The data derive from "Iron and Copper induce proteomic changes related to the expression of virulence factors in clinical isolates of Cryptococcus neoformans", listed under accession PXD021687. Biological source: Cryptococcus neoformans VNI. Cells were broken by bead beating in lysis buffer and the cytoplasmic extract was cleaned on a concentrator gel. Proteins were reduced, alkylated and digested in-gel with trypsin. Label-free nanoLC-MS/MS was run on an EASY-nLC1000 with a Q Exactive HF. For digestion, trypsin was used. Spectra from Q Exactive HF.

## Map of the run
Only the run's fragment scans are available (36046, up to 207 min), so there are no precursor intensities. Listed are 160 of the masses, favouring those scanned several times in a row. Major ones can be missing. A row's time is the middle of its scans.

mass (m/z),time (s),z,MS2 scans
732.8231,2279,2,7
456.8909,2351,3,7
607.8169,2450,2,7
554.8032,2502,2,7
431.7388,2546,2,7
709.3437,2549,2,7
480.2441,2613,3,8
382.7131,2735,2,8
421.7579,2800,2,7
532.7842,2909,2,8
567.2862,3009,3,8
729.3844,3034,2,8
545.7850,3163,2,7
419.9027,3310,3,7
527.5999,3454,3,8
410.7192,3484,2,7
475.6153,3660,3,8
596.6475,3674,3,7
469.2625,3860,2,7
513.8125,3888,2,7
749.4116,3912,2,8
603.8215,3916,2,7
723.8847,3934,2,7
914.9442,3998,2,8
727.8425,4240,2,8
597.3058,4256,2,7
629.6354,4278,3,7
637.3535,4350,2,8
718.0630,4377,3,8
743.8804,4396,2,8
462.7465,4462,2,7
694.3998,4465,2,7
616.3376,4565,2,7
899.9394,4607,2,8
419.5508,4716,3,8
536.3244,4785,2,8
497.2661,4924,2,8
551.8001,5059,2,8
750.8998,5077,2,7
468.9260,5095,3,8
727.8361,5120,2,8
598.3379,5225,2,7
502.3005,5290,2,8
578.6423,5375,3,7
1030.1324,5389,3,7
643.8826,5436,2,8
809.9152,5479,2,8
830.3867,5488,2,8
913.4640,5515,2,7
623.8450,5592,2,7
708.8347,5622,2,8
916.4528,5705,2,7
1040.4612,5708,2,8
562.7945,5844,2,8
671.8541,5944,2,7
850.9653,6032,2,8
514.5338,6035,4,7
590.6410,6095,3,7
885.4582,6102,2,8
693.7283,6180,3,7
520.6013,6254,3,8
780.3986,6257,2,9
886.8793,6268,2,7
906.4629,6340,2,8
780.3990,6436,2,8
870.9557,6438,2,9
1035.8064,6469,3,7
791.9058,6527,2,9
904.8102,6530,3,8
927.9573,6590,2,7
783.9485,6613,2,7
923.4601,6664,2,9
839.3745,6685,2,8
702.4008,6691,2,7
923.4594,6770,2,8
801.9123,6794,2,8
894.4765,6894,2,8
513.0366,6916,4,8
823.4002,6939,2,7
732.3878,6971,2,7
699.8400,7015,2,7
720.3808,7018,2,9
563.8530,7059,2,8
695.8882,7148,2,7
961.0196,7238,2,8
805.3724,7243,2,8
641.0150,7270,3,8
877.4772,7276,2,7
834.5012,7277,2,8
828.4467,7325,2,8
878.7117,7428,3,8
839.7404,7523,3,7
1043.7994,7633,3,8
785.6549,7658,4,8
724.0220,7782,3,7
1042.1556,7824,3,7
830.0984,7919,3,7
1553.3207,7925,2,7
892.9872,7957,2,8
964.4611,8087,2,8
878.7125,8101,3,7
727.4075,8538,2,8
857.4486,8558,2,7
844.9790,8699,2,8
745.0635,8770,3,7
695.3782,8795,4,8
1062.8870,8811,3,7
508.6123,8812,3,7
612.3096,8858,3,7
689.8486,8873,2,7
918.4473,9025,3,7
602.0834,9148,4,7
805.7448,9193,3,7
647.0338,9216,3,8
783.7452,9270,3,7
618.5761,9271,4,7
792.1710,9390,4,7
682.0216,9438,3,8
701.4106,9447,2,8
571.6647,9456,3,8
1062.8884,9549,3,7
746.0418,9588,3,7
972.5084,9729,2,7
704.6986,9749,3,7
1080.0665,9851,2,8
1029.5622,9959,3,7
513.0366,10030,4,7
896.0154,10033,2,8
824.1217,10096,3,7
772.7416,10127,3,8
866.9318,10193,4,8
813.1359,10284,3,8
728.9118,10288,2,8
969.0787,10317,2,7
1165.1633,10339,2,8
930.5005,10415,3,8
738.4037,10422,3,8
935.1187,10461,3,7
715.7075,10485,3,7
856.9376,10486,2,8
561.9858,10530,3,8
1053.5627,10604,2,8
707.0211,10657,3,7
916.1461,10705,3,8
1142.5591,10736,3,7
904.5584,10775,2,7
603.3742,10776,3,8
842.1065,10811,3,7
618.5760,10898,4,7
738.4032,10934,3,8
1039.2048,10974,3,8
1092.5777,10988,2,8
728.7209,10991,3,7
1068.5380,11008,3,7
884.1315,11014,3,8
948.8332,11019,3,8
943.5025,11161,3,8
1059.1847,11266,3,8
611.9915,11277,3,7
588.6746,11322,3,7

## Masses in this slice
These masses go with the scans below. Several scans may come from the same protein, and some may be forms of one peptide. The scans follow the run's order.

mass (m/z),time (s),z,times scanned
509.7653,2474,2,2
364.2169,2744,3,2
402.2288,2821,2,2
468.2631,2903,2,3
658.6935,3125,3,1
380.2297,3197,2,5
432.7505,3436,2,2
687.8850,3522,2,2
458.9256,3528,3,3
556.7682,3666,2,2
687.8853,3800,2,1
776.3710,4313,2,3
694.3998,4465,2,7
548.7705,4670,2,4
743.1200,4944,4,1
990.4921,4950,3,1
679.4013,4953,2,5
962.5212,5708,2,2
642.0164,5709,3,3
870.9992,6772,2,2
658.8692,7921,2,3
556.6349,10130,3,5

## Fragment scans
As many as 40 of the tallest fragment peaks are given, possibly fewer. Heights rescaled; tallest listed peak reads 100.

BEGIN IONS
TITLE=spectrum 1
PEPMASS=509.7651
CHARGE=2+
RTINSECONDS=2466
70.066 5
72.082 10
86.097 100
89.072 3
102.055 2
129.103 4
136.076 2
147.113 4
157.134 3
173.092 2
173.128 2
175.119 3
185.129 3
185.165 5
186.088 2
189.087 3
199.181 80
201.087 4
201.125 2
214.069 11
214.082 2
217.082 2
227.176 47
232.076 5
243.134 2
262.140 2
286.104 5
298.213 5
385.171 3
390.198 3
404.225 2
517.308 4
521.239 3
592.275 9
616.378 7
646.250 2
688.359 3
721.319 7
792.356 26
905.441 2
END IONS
Sequences that fit:
1. ILAEAMQDK (secure)
Ion assignments: 86.10 -> Imm-L/I | 102.06 -> Imm-E | 129.10 -> y1-H2O | 147.11 -> y1 | 157.13 -> int. LA-CO | 173.09 -> int. AE-CO | 185.13 -> int. LA | 199.18 -> a2 | 201.09 -> int. AE | 227.18 -> b2 | 262.14 -> y2 | 298.21 -> b3 | 390.20 -> y3 | 521.24 -> y4 | 592.28 -> y5 | 721.32 -> y6 | 792.36 -> y7 | 905.44 -> y8

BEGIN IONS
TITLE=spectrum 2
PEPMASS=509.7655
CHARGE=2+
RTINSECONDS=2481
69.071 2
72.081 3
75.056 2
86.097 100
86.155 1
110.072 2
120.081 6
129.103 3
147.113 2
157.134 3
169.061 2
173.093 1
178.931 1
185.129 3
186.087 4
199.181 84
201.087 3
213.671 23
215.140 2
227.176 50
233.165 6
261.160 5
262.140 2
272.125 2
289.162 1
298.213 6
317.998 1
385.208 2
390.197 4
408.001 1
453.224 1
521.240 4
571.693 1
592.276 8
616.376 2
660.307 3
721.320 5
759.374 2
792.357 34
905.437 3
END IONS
Same precursor as scan 1 and at about the same time. Shared peaks include that scan's y1, y2, y3, y4, y5, y6, y7 and y8.
Sequences that fit:
1. ILAEAMQDK (secure)
Ion assignments: 86.10 -> Imm-L/I | 129.10 -> y1-H2O | 147.11 -> y1 | 157.13 -> int. LA-CO | 173.09 -> int. AE-CO | 185.13 -> int. LA | 199.18 -> a2 | 201.09 -> int. AE | 227.18 -> b2 | 262.14 -> y2 | 272.13 -> int. AEA | 298.21 -> b3 | 385.21 -> int. LAEA | 390.20 -> y3 | 453.22 -> y8++ | 521.24 -> y4 | 592.28 -> y5 | 721.32 -> y6 | 792.36 -> y7 | 905.44 -> y8

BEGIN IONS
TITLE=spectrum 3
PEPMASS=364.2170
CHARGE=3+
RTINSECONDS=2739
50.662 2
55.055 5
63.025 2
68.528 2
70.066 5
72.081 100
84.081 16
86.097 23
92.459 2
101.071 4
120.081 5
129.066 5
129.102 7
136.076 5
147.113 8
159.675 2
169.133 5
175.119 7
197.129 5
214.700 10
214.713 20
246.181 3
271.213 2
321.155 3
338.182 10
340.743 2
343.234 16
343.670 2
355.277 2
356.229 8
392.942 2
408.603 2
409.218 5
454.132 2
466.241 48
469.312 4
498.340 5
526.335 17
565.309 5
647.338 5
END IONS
Sequences that fit:
1. KINLGVGAYR (secure)
Ion assignments: 72.08 -> Imm-V | 84.08 -> Imm-K-NH3 | 86.10 -> Imm-L/I | 101.07 -> int. GA-CO | 129.07 -> int. GA | 136.08 -> Imm-Y | 175.12 -> y1 | 321.16 -> y2-NH3 | 338.18 -> y2 | 356.23 -> b3 | 409.22 -> y3 | 466.24 -> y4 | 469.31 -> b4 | 498.34 -> a5 | 526.34 -> b5 | 565.31 -> y5

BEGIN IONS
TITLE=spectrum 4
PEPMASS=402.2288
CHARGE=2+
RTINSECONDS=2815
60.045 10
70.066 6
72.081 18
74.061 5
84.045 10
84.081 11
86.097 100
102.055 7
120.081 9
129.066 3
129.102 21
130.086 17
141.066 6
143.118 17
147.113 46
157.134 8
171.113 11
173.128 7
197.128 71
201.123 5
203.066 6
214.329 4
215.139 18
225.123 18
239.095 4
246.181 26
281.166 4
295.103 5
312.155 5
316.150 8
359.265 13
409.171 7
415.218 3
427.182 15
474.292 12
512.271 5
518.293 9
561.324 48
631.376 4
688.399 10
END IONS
Sequences that fit:
1. ELSDIVK (probable)
Ion assignments: 60.05 -> Imm-S | 72.08 -> Imm-V | 84.05 -> Imm-E-H2O | 84.08 -> Imm-K-NH3 | 86.10 -> Imm-L/I | 102.06 -> a1 | 129.10 -> y1-H2O | 130.09 -> y1-NH3 | 147.11 -> y1 | 173.13 -> int. LS-CO | 201.12 -> int. LS | 203.07 -> int. SD | 215.14 -> a2 | 225.12 -> b2-H2O | 246.18 -> y2 | 281.17 -> y5++ | 312.16 -> b3-H2O | 316.15 -> int. LSD | 359.27 -> y3 | 415.22 -> int. SDIV | 427.18 -> b4-H2O | 474.29 -> y4 | 561.32 -> y5

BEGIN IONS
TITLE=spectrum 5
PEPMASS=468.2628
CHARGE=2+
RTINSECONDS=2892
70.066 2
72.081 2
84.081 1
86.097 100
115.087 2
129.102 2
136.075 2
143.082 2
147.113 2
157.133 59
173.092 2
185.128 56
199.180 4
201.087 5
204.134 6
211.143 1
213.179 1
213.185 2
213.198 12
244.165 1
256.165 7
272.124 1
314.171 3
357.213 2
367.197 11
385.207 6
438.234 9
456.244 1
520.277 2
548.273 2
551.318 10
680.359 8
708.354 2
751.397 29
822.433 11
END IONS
Sequences that fit:
1. LAAELAYGK (secure)
Ion assignments: 84.08 -> Imm-K-NH3 | 86.10 -> Imm-L/I | 115.09 -> int. AA-CO | 129.10 -> y1-H2O | 136.08 -> Imm-Y | 143.08 -> int. AA | 147.11 -> y1 | 157.13 -> a2 | 173.09 -> int. AE-CO | 185.13 -> b2 | 201.09 -> int. AE | 204.13 -> y2 | 256.17 -> b3 | 272.12 -> int. AAE | 314.17 -> int. AEL | 357.21 -> a4 | 367.20 -> y3 | 385.21 -> b4 | 438.23 -> y4 | 551.32 -> y5 | 680.36 -> y6 | 751.40 -> y7 | 822.43 -> y8

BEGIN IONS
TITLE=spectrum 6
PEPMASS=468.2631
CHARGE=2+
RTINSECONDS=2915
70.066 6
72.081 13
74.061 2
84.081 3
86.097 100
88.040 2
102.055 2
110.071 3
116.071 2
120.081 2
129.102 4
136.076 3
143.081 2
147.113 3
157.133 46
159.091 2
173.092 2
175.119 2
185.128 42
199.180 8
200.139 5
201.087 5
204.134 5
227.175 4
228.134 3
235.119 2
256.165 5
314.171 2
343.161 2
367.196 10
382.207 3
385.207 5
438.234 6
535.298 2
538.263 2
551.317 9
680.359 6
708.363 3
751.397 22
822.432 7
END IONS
Same precursor as scan 5 and at about the same time. Shared peaks include that scan's y1, y2, y3, y4, y5, y6, y7 and y8.
Sequences that fit:
1. LAAELAYGK (secure)
Ion assignments: 84.08 -> Imm-K-NH3 | 86.10 -> Imm-L/I | 102.06 -> Imm-E | 129.10 -> y1-H2O | 136.08 -> Imm-Y | 143.08 -> int. AA | 147.11 -> y1 | 157.13 -> a2 | 173.09 -> int. AE-CO | 185.13 -> b2 | 201.09 -> int. AE | 204.13 -> y2 | 256.17 -> b3 | 314.17 -> int. AEL | 367.20 -> y3 | 385.21 -> b4 | 438.23 -> y4 | 551.32 -> y5 | 680.36 -> y6 | 751.40 -> y7 | 822.43 -> y8

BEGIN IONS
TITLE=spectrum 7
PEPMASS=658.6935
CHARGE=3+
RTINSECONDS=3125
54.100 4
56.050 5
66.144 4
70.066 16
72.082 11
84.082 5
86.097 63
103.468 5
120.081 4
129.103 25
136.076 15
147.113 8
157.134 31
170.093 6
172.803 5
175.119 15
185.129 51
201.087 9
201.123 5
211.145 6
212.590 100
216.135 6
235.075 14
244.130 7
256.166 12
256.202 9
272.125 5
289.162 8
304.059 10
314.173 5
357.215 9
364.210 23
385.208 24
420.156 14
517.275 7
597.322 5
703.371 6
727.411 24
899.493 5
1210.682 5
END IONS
Against scan 6, this peptide measures about 1038.55 Da heavier. Recurring here: that scan's b2, b3 and b4.
Sequences that fit:
1. LAAELAYGKDSKPLVENR (probable)
Ion assignments: 70.07 -> Imm-P | 72.08 -> Imm-V | 84.08 -> Imm-K-NH3 | 86.10 -> Imm-L/I | 136.08 -> Imm-Y | 157.13 -> a2 | 175.12 -> y1 | 185.13 -> b2 | 201.09 -> int. AE | 211.15 -> int. PL | 216.14 -> int. SK | 244.13 -> int. KD | 256.17 -> b3 | 272.13 -> int. AAE | 289.16 -> y2 | 314.17 -> int. AEL | 357.22 -> a4 | 364.21 -> y6++ | 385.21 -> b4 | 517.28 -> y4 | 597.32 -> y16+++ | 703.37 -> y12++ | 727.41 -> y6 | 899.49 -> b9-H2O

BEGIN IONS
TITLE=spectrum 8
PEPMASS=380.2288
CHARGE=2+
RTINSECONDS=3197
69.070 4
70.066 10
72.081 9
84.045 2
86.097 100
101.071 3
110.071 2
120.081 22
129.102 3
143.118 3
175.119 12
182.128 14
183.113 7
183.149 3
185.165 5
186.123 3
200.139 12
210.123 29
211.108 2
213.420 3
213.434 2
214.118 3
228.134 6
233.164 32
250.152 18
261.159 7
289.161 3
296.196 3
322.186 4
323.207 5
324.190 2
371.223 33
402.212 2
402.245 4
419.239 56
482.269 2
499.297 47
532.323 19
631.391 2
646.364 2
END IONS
Sequences that fit: not identified

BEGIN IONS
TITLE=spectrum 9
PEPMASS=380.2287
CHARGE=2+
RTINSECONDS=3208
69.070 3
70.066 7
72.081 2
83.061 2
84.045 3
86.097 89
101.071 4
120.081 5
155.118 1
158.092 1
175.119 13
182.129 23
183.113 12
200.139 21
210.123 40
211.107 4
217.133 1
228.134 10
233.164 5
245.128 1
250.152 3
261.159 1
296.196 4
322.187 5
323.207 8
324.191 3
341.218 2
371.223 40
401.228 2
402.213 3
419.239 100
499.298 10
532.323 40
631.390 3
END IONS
Sequences that fit: unassigned

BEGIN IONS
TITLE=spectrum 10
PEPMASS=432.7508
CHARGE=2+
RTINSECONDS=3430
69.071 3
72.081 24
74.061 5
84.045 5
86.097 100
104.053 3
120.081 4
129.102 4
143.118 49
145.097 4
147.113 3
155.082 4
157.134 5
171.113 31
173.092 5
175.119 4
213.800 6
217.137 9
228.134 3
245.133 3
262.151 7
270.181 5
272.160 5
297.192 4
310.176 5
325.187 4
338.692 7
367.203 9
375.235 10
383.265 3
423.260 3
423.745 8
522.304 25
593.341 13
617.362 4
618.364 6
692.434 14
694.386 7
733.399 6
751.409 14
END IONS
Sequences that fit:
1. IGTAFLSR (secure)
Ion assignments: 74.06 -> Imm-T | 86.10 -> Imm-L/I | 120.08 -> Imm-F | 143.12 -> a2 | 145.10 -> int. TA-CO | 155.08 -> int. TA-H2O | 171.11 -> b2 | 173.09 -> int. TA | 175.12 -> y1 | 262.15 -> y2 | 272.16 -> b3 | 325.19 -> b4-H2O | 338.69 -> y6-H2O++ | 367.20 -> y7-H2O++ | 375.24 -> y3 | 423.75 -> parent-H2O++ | 522.30 -> y4 | 593.34 -> y5 | 694.39 -> y6 | 733.40 -> y7-H2O | 751.41 -> y7

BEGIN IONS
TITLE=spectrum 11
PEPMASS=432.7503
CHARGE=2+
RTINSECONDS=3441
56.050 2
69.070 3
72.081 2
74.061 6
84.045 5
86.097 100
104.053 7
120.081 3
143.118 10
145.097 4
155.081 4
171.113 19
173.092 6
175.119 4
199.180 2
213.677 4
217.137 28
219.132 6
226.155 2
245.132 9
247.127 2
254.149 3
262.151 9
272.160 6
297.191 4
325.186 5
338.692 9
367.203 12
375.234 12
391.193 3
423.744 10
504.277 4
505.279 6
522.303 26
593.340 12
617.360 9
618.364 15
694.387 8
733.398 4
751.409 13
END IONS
The same precursor as scan 10 and at about the same time. Recurring here: that scan's b3, y1, y2, y3, y4, y5, y6 and y7.
Sequences that fit:
1. IGTAFLSR (secure)
Ion assignments: 74.06 -> Imm-T | 86.10 -> Imm-L/I | 120.08 -> Imm-F | 143.12 -> a2 | 145.10 -> int. TA-CO | 155.08 -> int. TA-H2O | 171.11 -> b2 | 173.09 -> int. TA | 175.12 -> y1 | 254.15 -> b3-H2O | 262.15 -> y2 | 272.16 -> b3 | 325.19 -> b4-H2O | 338.69 -> y6-H2O++ | 367.20 -> y7-H2O++ | 375.23 -> y3 | 423.74 -> parent-H2O++ | 505.28 -> y4-NH3 | 522.30 -> y4 | 593.34 -> y5 | 694.39 -> y6 | 733.40 -> y7-H2O | 751.41 -> y7

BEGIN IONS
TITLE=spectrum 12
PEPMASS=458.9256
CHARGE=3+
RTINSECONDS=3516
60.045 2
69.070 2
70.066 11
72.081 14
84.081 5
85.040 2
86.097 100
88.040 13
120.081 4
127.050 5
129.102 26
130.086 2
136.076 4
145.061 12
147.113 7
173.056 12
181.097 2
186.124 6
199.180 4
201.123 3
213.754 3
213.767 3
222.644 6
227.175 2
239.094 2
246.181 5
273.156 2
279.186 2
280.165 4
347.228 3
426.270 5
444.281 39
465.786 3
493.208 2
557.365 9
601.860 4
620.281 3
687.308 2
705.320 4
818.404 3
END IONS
Sequences that fit:
1. DGSGKPYILPTVK (secure)
Ion assignments: 60.05 -> Imm-S | 70.07 -> Imm-P | 72.08 -> Imm-V | 84.08 -> Imm-K-NH3 | 86.10 -> Imm-L/I | 88.04 -> a1 | 129.10 -> y1-H2O | 130.09 -> y1-NH3 | 136.08 -> Imm-Y | 145.06 -> a2 | 147.11 -> y1 | 173.06 -> b2 | 186.12 -> int. GK | 199.18 -> int. IL-CO | 201.12 -> int. TV | 222.64 -> y4++ | 227.18 -> int. IL | 246.18 -> y2 | 273.16 -> int. SGK | 279.19 -> y5++ | 347.23 -> y3 | 426.27 -> y4-H2O | 444.28 -> y4 | 465.79 -> y8++ | 557.37 -> y5 | 601.86 -> y11++ | 687.31 -> b7-H2O | 705.32 -> b7 | 818.40 -> b8

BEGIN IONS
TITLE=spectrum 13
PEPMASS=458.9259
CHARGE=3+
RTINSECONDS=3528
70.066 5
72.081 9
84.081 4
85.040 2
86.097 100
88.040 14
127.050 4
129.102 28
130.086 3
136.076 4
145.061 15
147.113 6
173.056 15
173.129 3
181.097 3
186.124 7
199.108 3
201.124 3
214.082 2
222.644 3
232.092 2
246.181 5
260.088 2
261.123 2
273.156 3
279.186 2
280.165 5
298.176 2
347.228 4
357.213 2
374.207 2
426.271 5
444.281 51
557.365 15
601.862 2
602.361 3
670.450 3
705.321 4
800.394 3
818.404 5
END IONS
Same precursor as scan 12 and at about the same time. Shared peaks include scan 12's y1, y2, y3, y4, y4++, y5, y5++ and y11++.
Sequences that fit:
1. DGSGKPYILPTVK (secure)
Ion assignments: 70.07 -> Imm-P | 72.08 -> Imm-V | 84.08 -> Imm-K-NH3 | 86.10 -> Imm-L/I | 88.04 -> a1 | 129.10 -> y1-H2O | 130.09 -> y1-NH3 | 136.08 -> Imm-Y | 145.06 -> a2 | 147.11 -> y1 | 173.06 -> b2 | 173.13 -> int. TV-CO | 181.10 -> int. PT-H2O | 186.12 -> int. GK | 199.11 -> int. PT | 201.12 -> int. TV | 222.64 -> y4++ | 232.09 -> a3 | 246.18 -> y2 | 260.09 -> b3 | 261.12 -> int. PY | 273.16 -> int. SGK | 279.19 -> y5++ | 280.17 -> int. PTV-H2O | 298.18 -> int. PTV | 347.23 -> y3 | 374.21 -> int. PYI | 426.27 -> y4-H2O | 444.28 -> y4 | 557.37 -> y5 | 601.86 -> y11++ | 602.36 -> y11++ isotope | 670.45 -> y6 | 705.32 -> b7 | 800.39 -> b8-H2O | 818.40 -> b8

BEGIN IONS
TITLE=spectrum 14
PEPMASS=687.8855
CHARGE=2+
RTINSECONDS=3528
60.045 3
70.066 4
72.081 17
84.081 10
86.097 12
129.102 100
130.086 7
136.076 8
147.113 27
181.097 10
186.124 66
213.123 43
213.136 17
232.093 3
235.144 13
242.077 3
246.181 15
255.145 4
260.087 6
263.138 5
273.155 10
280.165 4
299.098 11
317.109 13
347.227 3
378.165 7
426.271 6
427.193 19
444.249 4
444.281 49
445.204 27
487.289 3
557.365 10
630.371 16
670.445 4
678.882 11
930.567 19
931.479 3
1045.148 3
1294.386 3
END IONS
Same neutral mass as scan 13, at another charge and at about the same time. Shared peaks include scan 13's b3, y1, y2, y3, y4, y5 and y6.
Sequences that fit:
1. DGSGKPYILPTVK (secure)
Ion assignments: 60.05 -> Imm-S | 70.07 -> Imm-P | 72.08 -> Imm-V | 84.08 -> Imm-K-NH3 | 86.10 -> Imm-L/I | 129.10 -> y1-H2O | 130.09 -> y1-NH3 | 136.08 -> Imm-Y | 147.11 -> y1 | 186.12 -> int. GK | 232.09 -> a3 | 242.08 -> b3-H2O | 246.18 -> y2 | 255.15 -> int. SGK-H2O | 260.09 -> b3 | 273.16 -> int. SGK | 299.10 -> b4-H2O | 317.11 -> b4 | 347.23 -> y3 | 426.27 -> y4-H2O | 427.19 -> b5-H2O | 444.28 -> y4 | 445.20 -> b5 | 487.29 -> int. PYIL | 557.37 -> y5 | 630.37 -> y12++ | 670.45 -> y6 | 678.88 -> parent-H2O++ | 930.57 -> y8 | 931.48 -> b9

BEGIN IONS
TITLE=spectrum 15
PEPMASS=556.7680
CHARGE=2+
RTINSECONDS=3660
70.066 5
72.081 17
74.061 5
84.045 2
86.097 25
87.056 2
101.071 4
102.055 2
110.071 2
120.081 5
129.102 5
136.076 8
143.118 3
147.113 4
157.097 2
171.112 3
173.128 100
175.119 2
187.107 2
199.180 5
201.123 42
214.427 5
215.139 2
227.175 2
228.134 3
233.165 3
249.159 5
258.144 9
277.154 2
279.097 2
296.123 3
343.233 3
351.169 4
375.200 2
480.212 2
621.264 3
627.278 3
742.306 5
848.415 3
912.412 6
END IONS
Sequences that fit:
1. TVGLDFEGM(ox)K (secure)
Ion assignments: 72.08 -> Imm-V | 74.06 -> a1 | 84.05 -> Imm-E-H2O | 86.10 -> Imm-L/I | 102.06 -> Imm-E | 120.08 -> Imm-F | 129.10 -> y1-H2O | 143.12 -> int. GL-CO | 147.11 -> y1 | 157.10 -> int. VG | 171.11 -> int. GL | 173.13 -> a2 | 201.12 -> b2 | 258.14 -> b3 | 351.17 -> y3 | 480.21 -> y4 | 627.28 -> y5 | 742.31 -> y6 | 848.42 -> y8-CH4SO | 912.41 -> y8

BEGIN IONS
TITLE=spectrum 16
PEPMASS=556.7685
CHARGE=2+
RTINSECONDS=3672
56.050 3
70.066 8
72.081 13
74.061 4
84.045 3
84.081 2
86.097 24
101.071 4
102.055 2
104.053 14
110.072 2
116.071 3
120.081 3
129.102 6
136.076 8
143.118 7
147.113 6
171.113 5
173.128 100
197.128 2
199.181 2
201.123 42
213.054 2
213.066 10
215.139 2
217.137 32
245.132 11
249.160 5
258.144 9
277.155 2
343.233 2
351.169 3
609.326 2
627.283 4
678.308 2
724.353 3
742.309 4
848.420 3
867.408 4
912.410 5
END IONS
The same precursor as scan 15 and at about the same time. The peaks in common include scan 15's b2, b3, y1, y3, y5, y6 and y8.
Sequences that fit:
1. TVGLDFEGM(ox)K (secure)
Ion assignments: 72.08 -> Imm-V | 74.06 -> a1 | 84.05 -> Imm-E-H2O | 84.08 -> Imm-K-NH3 | 86.10 -> Imm-L/I | 102.06 -> Imm-E | 104.05 -> Imm-M | 120.08 -> Imm-F | 129.10 -> y1-H2O | 143.12 -> int. GL-CO | 147.11 -> y1 | 171.11 -> int. GL | 173.13 -> a2 | 201.12 -> b2 | 258.14 -> b3 | 351.17 -> y3 | 627.28 -> y5 | 678.31 -> y6-CH4SO | 742.31 -> y6 | 912.41 -> y8

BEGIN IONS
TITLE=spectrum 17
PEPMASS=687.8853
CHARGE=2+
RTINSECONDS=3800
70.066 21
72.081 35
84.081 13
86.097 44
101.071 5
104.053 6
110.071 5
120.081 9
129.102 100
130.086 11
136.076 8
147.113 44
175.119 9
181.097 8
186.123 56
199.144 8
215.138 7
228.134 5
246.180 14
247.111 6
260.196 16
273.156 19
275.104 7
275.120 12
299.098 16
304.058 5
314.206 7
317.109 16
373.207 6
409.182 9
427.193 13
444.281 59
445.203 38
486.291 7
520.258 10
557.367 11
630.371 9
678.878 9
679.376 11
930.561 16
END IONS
The same neutral mass as scan 13, in a different charge state, but 5 min later. Shared peaks include that scan's y1, y2, y4 and y5.
Sequences that fit:
1. DGSGKPYILPTVK (secure)
Ion assignments: 70.07 -> Imm-P | 72.08 -> Imm-V | 84.08 -> Imm-K-NH3 | 86.10 -> Imm-L/I | 129.10 -> y1-H2O | 130.09 -> y1-NH3 | 136.08 -> Imm-Y | 147.11 -> y1 | 186.12 -> int. GK | 246.18 -> y2 | 273.16 -> int. SGK | 299.10 -> b4-H2O | 317.11 -> b4 | 427.19 -> b5-H2O | 444.28 -> y4 | 445.20 -> b5 | 557.37 -> y5 | 630.37 -> y12++ | 678.88 -> parent-H2O++ | 679.38 -> parent-NH3++ | 930.56 -> y8

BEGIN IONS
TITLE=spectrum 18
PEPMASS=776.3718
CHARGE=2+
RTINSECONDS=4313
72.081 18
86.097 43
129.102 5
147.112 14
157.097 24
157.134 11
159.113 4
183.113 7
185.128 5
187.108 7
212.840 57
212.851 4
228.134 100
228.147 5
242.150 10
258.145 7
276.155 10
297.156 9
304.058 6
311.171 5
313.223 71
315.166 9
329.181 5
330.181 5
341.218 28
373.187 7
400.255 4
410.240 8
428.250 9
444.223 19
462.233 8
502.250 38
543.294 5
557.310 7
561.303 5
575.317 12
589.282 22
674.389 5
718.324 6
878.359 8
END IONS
Sequences that fit:
1. VGAISFVC(cam)ESPEEK (secure)
Ion assignments: 72.08 -> Imm-V | 86.10 -> Imm-L/I | 129.10 -> a2 | 147.11 -> y1 | 157.10 -> b2 | 157.13 -> int. AI-CO | 185.13 -> int. AI | 228.13 -> b3 | 242.15 -> int. GAI | 258.15 -> y2-H2O | 276.16 -> y2 | 313.22 -> a4 | 329.18 -> int. GAIS | 341.22 -> b4 | 400.26 -> a5 | 410.24 -> b5-H2O | 428.25 -> b5 | 502.25 -> y4 | 557.31 -> b6-H2O | 575.32 -> b6 | 589.28 -> y5 | 674.39 -> b7 | 718.32 -> y6 | 878.36 -> y7

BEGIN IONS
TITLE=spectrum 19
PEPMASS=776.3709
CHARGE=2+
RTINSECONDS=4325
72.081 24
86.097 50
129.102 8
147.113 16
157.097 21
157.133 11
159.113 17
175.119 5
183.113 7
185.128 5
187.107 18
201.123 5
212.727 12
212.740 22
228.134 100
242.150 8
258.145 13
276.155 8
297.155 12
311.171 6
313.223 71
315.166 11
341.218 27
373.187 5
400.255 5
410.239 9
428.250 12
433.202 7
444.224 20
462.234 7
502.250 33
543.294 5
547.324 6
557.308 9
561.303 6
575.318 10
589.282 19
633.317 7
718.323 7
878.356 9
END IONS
The same precursor as scan 18 and at about the same time. The peaks in common include scan 18's b5, b6, y1, y2, y4, y5, y6 and y7.
Sequences that fit:
1. VGAISFVC(cam)ESPEEK (secure)
Ion assignments: 72.08 -> Imm-V | 86.10 -> Imm-L/I | 129.10 -> a2 | 147.11 -> y1 | 157.10 -> b2 | 157.13 -> int. AI-CO | 183.11 -> int. IS-H2O | 185.13 -> int. AI | 201.12 -> int. IS | 228.13 -> b3 | 242.15 -> int. GAI | 258.15 -> y2-H2O | 276.16 -> y2 | 313.22 -> a4 | 341.22 -> b4 | 400.26 -> a5 | 410.24 -> b5-H2O | 428.25 -> b5 | 502.25 -> y4 | 547.32 -> a6 | 557.31 -> b6-H2O | 575.32 -> b6 | 589.28 -> y5 | 718.32 -> y6 | 878.36 -> y7

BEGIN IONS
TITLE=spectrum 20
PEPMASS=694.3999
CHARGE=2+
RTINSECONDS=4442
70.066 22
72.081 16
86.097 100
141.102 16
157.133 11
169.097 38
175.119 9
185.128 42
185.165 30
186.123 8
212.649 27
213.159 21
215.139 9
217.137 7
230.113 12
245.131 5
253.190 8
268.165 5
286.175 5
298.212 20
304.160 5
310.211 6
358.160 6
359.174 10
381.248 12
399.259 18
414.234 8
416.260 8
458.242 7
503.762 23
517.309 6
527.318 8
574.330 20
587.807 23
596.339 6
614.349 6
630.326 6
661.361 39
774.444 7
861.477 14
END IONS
Sequences that fit:
1. LAITQSISGTGALR (secure)
Ion assignments: 86.10 -> Imm-L/I | 157.13 -> a2 | 175.12 -> y1 | 185.13 -> b2 | 215.14 -> int. IT | 230.11 -> int. TQ | 268.17 -> int. AIT-H2O | 286.18 -> int. AIT | 298.21 -> b3 | 381.25 -> b4-H2O | 399.26 -> b4 | 414.23 -> int. AITQ | 416.26 -> y4 | 517.31 -> y5 | 527.32 -> b5 | 574.33 -> y6 | 596.34 -> b6-H2O | 614.35 -> b6 | 661.36 -> y7 | 774.44 -> y8 | 861.48 -> y9

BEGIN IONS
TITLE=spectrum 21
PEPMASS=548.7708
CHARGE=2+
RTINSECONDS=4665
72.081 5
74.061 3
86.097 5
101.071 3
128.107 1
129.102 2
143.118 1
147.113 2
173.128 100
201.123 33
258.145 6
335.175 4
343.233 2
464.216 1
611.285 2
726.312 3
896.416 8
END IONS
Against scan 15, this peptide measures about 15.99 Da lighter. Shared peaks include that scan's b2, b3 and y1. Moved by the same mass: that scan's y3 to 335.18, y4 to 464.22, y5 to 611.29, y6 to 726.31, y8 to 896.42.
Sequences that fit:
1. TVGLDFEGMK (secure)
Ion assignments: 72.08 -> Imm-V | 74.06 -> a1 | 86.10 -> Imm-L/I | 129.10 -> y1-H2O | 147.11 -> y1 | 173.13 -> a2 | 201.12 -> b2 | 258.15 -> b3 | 335.18 -> y3 | 464.22 -> y4 | 611.29 -> y5 | 726.31 -> y6 | 896.42 -> y8

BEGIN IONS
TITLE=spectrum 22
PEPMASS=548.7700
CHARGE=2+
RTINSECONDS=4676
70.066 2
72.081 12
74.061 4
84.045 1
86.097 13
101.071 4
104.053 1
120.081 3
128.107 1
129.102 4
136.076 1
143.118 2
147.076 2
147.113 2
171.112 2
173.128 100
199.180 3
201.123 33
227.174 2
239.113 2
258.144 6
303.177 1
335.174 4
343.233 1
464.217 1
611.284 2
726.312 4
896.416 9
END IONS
The same precursor as scan 21 and at about the same time. Recurring here: that scan's b2, b3, y1, y3, y4, y5, y6 and y8.
Sequences that fit:
1. TVGLDFEGMK (secure)
Ion assignments: 72.08 -> Imm-V | 74.06 -> a1 | 84.05 -> Imm-E-H2O | 86.10 -> Imm-L/I | 104.05 -> Imm-M | 120.08 -> Imm-F | 129.10 -> y1-H2O | 143.12 -> int. GL-CO | 147.11 -> y1 | 171.11 -> int. GL | 173.13 -> a2 | 201.12 -> b2 | 258.14 -> b3 | 335.17 -> y3 | 464.22 -> y4 | 611.28 -> y5 | 726.31 -> y6 | 896.42 -> y8

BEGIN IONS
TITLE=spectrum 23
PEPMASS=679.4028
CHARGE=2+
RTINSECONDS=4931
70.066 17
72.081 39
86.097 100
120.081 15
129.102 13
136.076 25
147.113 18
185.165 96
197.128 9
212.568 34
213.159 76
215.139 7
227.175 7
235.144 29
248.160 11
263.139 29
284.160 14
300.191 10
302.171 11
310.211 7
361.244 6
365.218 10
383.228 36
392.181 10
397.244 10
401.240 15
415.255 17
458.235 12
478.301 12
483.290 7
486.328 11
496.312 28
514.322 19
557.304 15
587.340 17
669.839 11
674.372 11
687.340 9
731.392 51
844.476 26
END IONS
Sequences that fit:
1. LVSTILGSPELTK (secure)
Ion assignments: 70.07 -> Imm-P | 72.08 -> Imm-V | 86.10 -> Imm-L/I | 129.10 -> y1-H2O | 147.11 -> y1 | 185.17 -> a2 | 197.13 -> int. TI-H2O | 213.16 -> b2 | 215.14 -> int. TI | 227.18 -> int. IL | 248.16 -> y2 | 284.16 -> int. STI-H2O | 300.19 -> b3 | 302.17 -> int. STI | 361.24 -> y3 | 383.23 -> b4-H2O | 401.24 -> b4 | 415.26 -> int. STIL | 486.33 -> a5 | 496.31 -> b5-H2O | 514.32 -> b5 | 587.34 -> y5 | 674.37 -> y6 | 731.39 -> y7 | 844.48 -> y8

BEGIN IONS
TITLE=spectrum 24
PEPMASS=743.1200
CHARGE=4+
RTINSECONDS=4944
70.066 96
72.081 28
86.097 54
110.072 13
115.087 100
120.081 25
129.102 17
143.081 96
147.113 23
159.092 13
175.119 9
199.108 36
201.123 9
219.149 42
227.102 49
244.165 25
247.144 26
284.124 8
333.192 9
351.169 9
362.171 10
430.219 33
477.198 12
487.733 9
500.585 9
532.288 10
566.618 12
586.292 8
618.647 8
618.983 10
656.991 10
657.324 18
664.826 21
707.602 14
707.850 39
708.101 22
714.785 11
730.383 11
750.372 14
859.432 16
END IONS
Sequences that fit:
1. AAPEGSIVLLHAC(cam)AHNPTGVDPTEAQWK (probable)
Ion assignments: 70.07 -> Imm-P | 72.08 -> Imm-V | 86.10 -> Imm-L/I | 110.07 -> Imm-H | 115.09 -> a2 | 129.10 -> y1-H2O | 143.08 -> b2 | 147.11 -> y1 | 159.09 -> Imm-W | 199.11 -> int. PT | 201.12 -> int. SI | 227.10 -> int. PE | 284.12 -> int. PEG | 333.19 -> y2 | 351.17 -> b4-H2O | 430.22 -> y7++ | 487.73 -> y8++ | 532.29 -> y4 | 664.83 -> y12++ | 707.60 -> y26++++ | 707.85 -> y26++++ isotope | 708.10 -> y26++++ 2nd isotope | 859.43 -> y7

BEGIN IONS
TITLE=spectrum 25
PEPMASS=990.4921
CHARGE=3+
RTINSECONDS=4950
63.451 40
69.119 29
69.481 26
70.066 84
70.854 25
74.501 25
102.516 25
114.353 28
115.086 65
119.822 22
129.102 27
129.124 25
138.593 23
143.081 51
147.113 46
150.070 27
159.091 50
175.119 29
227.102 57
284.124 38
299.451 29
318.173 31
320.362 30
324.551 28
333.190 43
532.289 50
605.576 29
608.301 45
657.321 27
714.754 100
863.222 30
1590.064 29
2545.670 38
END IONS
Same neutral mass as scan 24, at another charge and at about the same time. Recurring here: scan 24's b2, y1, y2 and y4.
Sequences that fit:
1. AAPEGSIVLLHAC(cam)AHNPTGVDPTEAQWK (uncertain)
Ion assignments: 70.07 -> Imm-P | 115.09 -> a2 | 129.10 -> y1-H2O | 143.08 -> b2 | 147.11 -> y1 | 159.09 -> Imm-W | 284.12 -> int. PEG | 333.19 -> y2 | 532.29 -> y4 | 608.30 -> b7-H2O

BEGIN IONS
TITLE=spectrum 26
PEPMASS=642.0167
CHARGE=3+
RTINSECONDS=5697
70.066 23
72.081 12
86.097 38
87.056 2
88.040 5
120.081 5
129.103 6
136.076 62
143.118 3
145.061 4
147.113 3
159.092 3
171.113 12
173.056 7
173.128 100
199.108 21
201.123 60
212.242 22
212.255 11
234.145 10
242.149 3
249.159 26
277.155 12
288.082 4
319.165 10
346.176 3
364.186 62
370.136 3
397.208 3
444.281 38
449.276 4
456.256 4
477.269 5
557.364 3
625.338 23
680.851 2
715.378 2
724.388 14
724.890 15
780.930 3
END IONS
Sequences that fit:
1. SIYLPTPTWGNHIPISK (secure)
Ion assignments: 70.07 -> Imm-P | 86.10 -> Imm-L/I | 87.06 -> Imm-N | 129.10 -> y1-H2O | 136.08 -> Imm-Y | 147.11 -> y1 | 159.09 -> Imm-W | 171.11 -> int. PT-CO | 173.13 -> a2 | 199.11 -> int. PT | 201.12 -> b2 | 234.15 -> y2 | 249.16 -> int. IY-CO | 277.16 -> int. IY | 346.18 -> b3-H2O | 364.19 -> b3 | 397.21 -> int. PTPT | 444.28 -> y4 | 449.28 -> a4 | 477.27 -> b4 | 557.36 -> y5 | 625.34 -> y11++ | 715.38 -> y13-H2O++ | 724.39 -> y13++ | 724.89 -> y13++ isotope | 780.93 -> y14++

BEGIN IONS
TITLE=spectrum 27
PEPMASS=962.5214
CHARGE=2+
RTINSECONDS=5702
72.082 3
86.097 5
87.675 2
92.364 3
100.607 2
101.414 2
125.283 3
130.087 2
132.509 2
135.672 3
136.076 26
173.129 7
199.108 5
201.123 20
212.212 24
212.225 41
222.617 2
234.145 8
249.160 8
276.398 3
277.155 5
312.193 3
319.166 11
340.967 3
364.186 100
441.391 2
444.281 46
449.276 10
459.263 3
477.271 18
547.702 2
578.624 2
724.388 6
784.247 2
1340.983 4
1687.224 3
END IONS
Same neutral mass as scan 26, at another charge and at about the same time. Shared peaks include scan 26's b2, b3, b4, y2, y4 and y13++.
Sequences that fit:
1. SIYLPTPTWGNHIPISK (probable)
Ion assignments: 86.10 -> Imm-L/I | 130.09 -> y1-NH3 | 136.08 -> Imm-Y | 173.13 -> a2 | 199.11 -> int. PT | 201.12 -> b2 | 234.15 -> y2 | 249.16 -> int. IY-CO | 277.16 -> int. IY | 312.19 -> int. LPT | 364.19 -> b3 | 444.28 -> y4 | 449.28 -> a4 | 459.26 -> b4-H2O | 477.27 -> b4 | 724.39 -> y13++

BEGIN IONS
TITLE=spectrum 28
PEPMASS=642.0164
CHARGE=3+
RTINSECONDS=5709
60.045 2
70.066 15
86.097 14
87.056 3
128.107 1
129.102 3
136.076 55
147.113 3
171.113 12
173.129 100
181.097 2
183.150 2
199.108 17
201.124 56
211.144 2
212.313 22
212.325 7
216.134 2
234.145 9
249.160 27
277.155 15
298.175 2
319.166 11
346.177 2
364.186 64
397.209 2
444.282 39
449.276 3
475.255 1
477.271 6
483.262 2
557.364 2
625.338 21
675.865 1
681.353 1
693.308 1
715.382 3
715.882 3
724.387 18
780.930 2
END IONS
Same neutral mass as scan 27, at another charge and at about the same time. The peaks in common include that scan's b2, b3, b4, y2, y4 and y13++.
Sequences that fit:
1. SIYLPTPTWGNHIPISK (secure)
Ion assignments: 60.05 -> a1 | 70.07 -> Imm-P | 86.10 -> Imm-L/I | 87.06 -> Imm-N | 129.10 -> y1-H2O | 136.08 -> Imm-Y | 147.11 -> y1 | 171.11 -> int. PT-CO | 173.13 -> a2 | 181.10 -> int. PT-H2O | 183.15 -> int. LP-CO | 199.11 -> int. PT | 201.12 -> b2 | 211.14 -> int. LP | 216.13 -> y2-H2O | 234.15 -> y2 | 249.16 -> int. IY-CO | 277.16 -> int. IY | 298.18 -> int. PIS | 346.18 -> b3-H2O | 364.19 -> b3 | 397.21 -> int. PTPT | 444.28 -> y4 | 449.28 -> a4 | 475.26 -> int. YLPT | 477.27 -> b4 | 557.36 -> y5 | 625.34 -> y11++ | 675.87 -> y12++ | 693.31 -> int. PTWGNH | 715.38 -> y13-H2O++ | 715.88 -> y13-H2O++ isotope | 724.39 -> y13++ | 780.93 -> y14++

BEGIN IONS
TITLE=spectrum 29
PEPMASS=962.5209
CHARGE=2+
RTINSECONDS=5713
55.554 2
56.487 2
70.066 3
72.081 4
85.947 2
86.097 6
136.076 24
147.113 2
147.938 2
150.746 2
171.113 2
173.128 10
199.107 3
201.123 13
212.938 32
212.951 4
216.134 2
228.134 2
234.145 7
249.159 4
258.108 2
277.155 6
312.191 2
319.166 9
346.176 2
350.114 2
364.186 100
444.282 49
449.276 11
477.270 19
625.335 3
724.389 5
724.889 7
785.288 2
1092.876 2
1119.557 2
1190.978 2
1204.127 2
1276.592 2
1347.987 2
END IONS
Same neutral mass as scan 28, at another charge and at about the same time. Shared peaks include that scan's b2, b3, b4, y1, y2, y4, y11++ and y13++.
Sequences that fit:
1. SIYLPTPTWGNHIPISK (probable)
Ion assignments: 70.07 -> Imm-P | 86.10 -> Imm-L/I | 136.08 -> Imm-Y | 147.11 -> y1 | 171.11 -> int. PT-CO | 173.13 -> a2 | 199.11 -> int. PT | 201.12 -> b2 | 216.13 -> y2-H2O | 234.15 -> y2 | 249.16 -> int. IY-CO | 277.16 -> int. IY | 312.19 -> int. LPT | 346.18 -> b3-H2O | 364.19 -> b3 | 444.28 -> y4 | 449.28 -> a4 | 477.27 -> b4 | 625.34 -> y11++ | 724.39 -> y13++ | 724.89 -> y13++ isotope

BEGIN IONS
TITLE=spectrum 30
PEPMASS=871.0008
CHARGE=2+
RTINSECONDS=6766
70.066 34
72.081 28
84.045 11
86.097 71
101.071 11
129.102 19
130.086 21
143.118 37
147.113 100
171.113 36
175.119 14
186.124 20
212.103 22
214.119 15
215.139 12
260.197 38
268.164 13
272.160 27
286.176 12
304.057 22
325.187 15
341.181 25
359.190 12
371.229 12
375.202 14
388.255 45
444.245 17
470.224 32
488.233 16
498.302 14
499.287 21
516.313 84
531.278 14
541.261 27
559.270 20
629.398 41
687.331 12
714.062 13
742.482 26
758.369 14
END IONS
Sequences that fit: no confident match

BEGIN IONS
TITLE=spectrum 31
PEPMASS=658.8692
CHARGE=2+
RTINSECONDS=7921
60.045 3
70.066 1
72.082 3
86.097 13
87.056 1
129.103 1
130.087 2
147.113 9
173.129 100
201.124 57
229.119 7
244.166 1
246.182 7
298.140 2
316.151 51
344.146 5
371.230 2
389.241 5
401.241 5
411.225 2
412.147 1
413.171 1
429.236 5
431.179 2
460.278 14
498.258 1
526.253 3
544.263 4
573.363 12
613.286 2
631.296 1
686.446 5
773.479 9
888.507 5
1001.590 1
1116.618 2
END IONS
Sequences that fit: no peptide assigned

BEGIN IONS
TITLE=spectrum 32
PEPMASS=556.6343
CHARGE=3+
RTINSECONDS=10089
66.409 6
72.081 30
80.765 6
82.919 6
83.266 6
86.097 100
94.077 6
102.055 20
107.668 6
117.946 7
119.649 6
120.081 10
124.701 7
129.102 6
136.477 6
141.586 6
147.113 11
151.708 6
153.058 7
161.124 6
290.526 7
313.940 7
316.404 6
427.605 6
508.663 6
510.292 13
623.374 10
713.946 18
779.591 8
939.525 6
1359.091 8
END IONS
Sequences that fit: no confident match

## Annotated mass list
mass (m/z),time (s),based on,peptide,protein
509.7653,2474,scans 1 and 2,ILAEAMQDK,Aspartate aminotransferase (J9W2G0)
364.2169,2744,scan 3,KINLGVGAYR,Aspartate aminotransferase (J9W2G0)
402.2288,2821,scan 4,ELSDIVK,Aspartate aminotransferase (J9W2G0)
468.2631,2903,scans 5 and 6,LAAELAYGK,Aspartate aminotransferase (J9W2G0)
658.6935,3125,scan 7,LAAELAYGKDSKPLVENR,Aspartate aminotransferase (J9W2G0)
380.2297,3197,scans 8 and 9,unknown,-
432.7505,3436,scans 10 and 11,IGTAFLSR,Aspartate aminotransferase (J9W2G0)
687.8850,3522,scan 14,DGSGKPYILPTVK,Aspartate aminotransferase (J9W2G0)
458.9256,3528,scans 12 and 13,DGSGKPYILPTVK,Aspartate aminotransferase (J9W2G0)
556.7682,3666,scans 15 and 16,TVGLDFEGM(ox)K,Aspartate aminotransferase (J9W2G0)
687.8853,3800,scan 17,DGSGKPYILPTVK,Aspartate aminotransferase (J9W2G0)
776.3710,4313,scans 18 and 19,VGAISFVC(cam)ESPEEK,Aspartate aminotransferase (J9W2G0)
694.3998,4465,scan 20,LAITQSISGTGALR,Aspartate aminotransferase (J9W2G0)
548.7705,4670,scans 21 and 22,TVGLDFEGMK,Aspartate aminotransferase (J9W2G0)
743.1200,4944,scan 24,AAPEGSIVLLHAC(cam)AHNPTGVDPTEAQWK,Aspartate aminotransferase (J9W2G0)
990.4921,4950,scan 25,AAPEGSIVLLHAC(cam)AHNPTGVDPTEAQWK (uncertain),"Aspartate aminotransferase (J9W2G0), if the peptide is right"
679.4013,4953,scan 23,LVSTILGSPELTK,Aspartate aminotransferase (J9W2G0)
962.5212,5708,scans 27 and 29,SIYLPTPTWGNHIPISK,Aspartate aminotransferase (J9W2G0)
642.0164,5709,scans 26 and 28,SIYLPTPTWGNHIPISK,Aspartate aminotransferase (J9W2G0)
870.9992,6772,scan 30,unknown,-
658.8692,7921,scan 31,unknown,-
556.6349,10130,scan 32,unknown,-

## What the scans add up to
- Scans 1, 2, 3, 4, 5, 6, 7, 10, 11, 12, 13, 14, 15, 16, 17, 18, 19, 20, 21, 22, 23, 24, 26, 27, 28 and 29: 13 peptides of Aspartate aminotransferase (CNAG_06088, J9W2G0). These scans cover residues 58-80, 85-93, 107-146, 153-169, 185-194, 199-233, 287-300 and 325-337 of its 432 residues. Scan 25 may belong here too.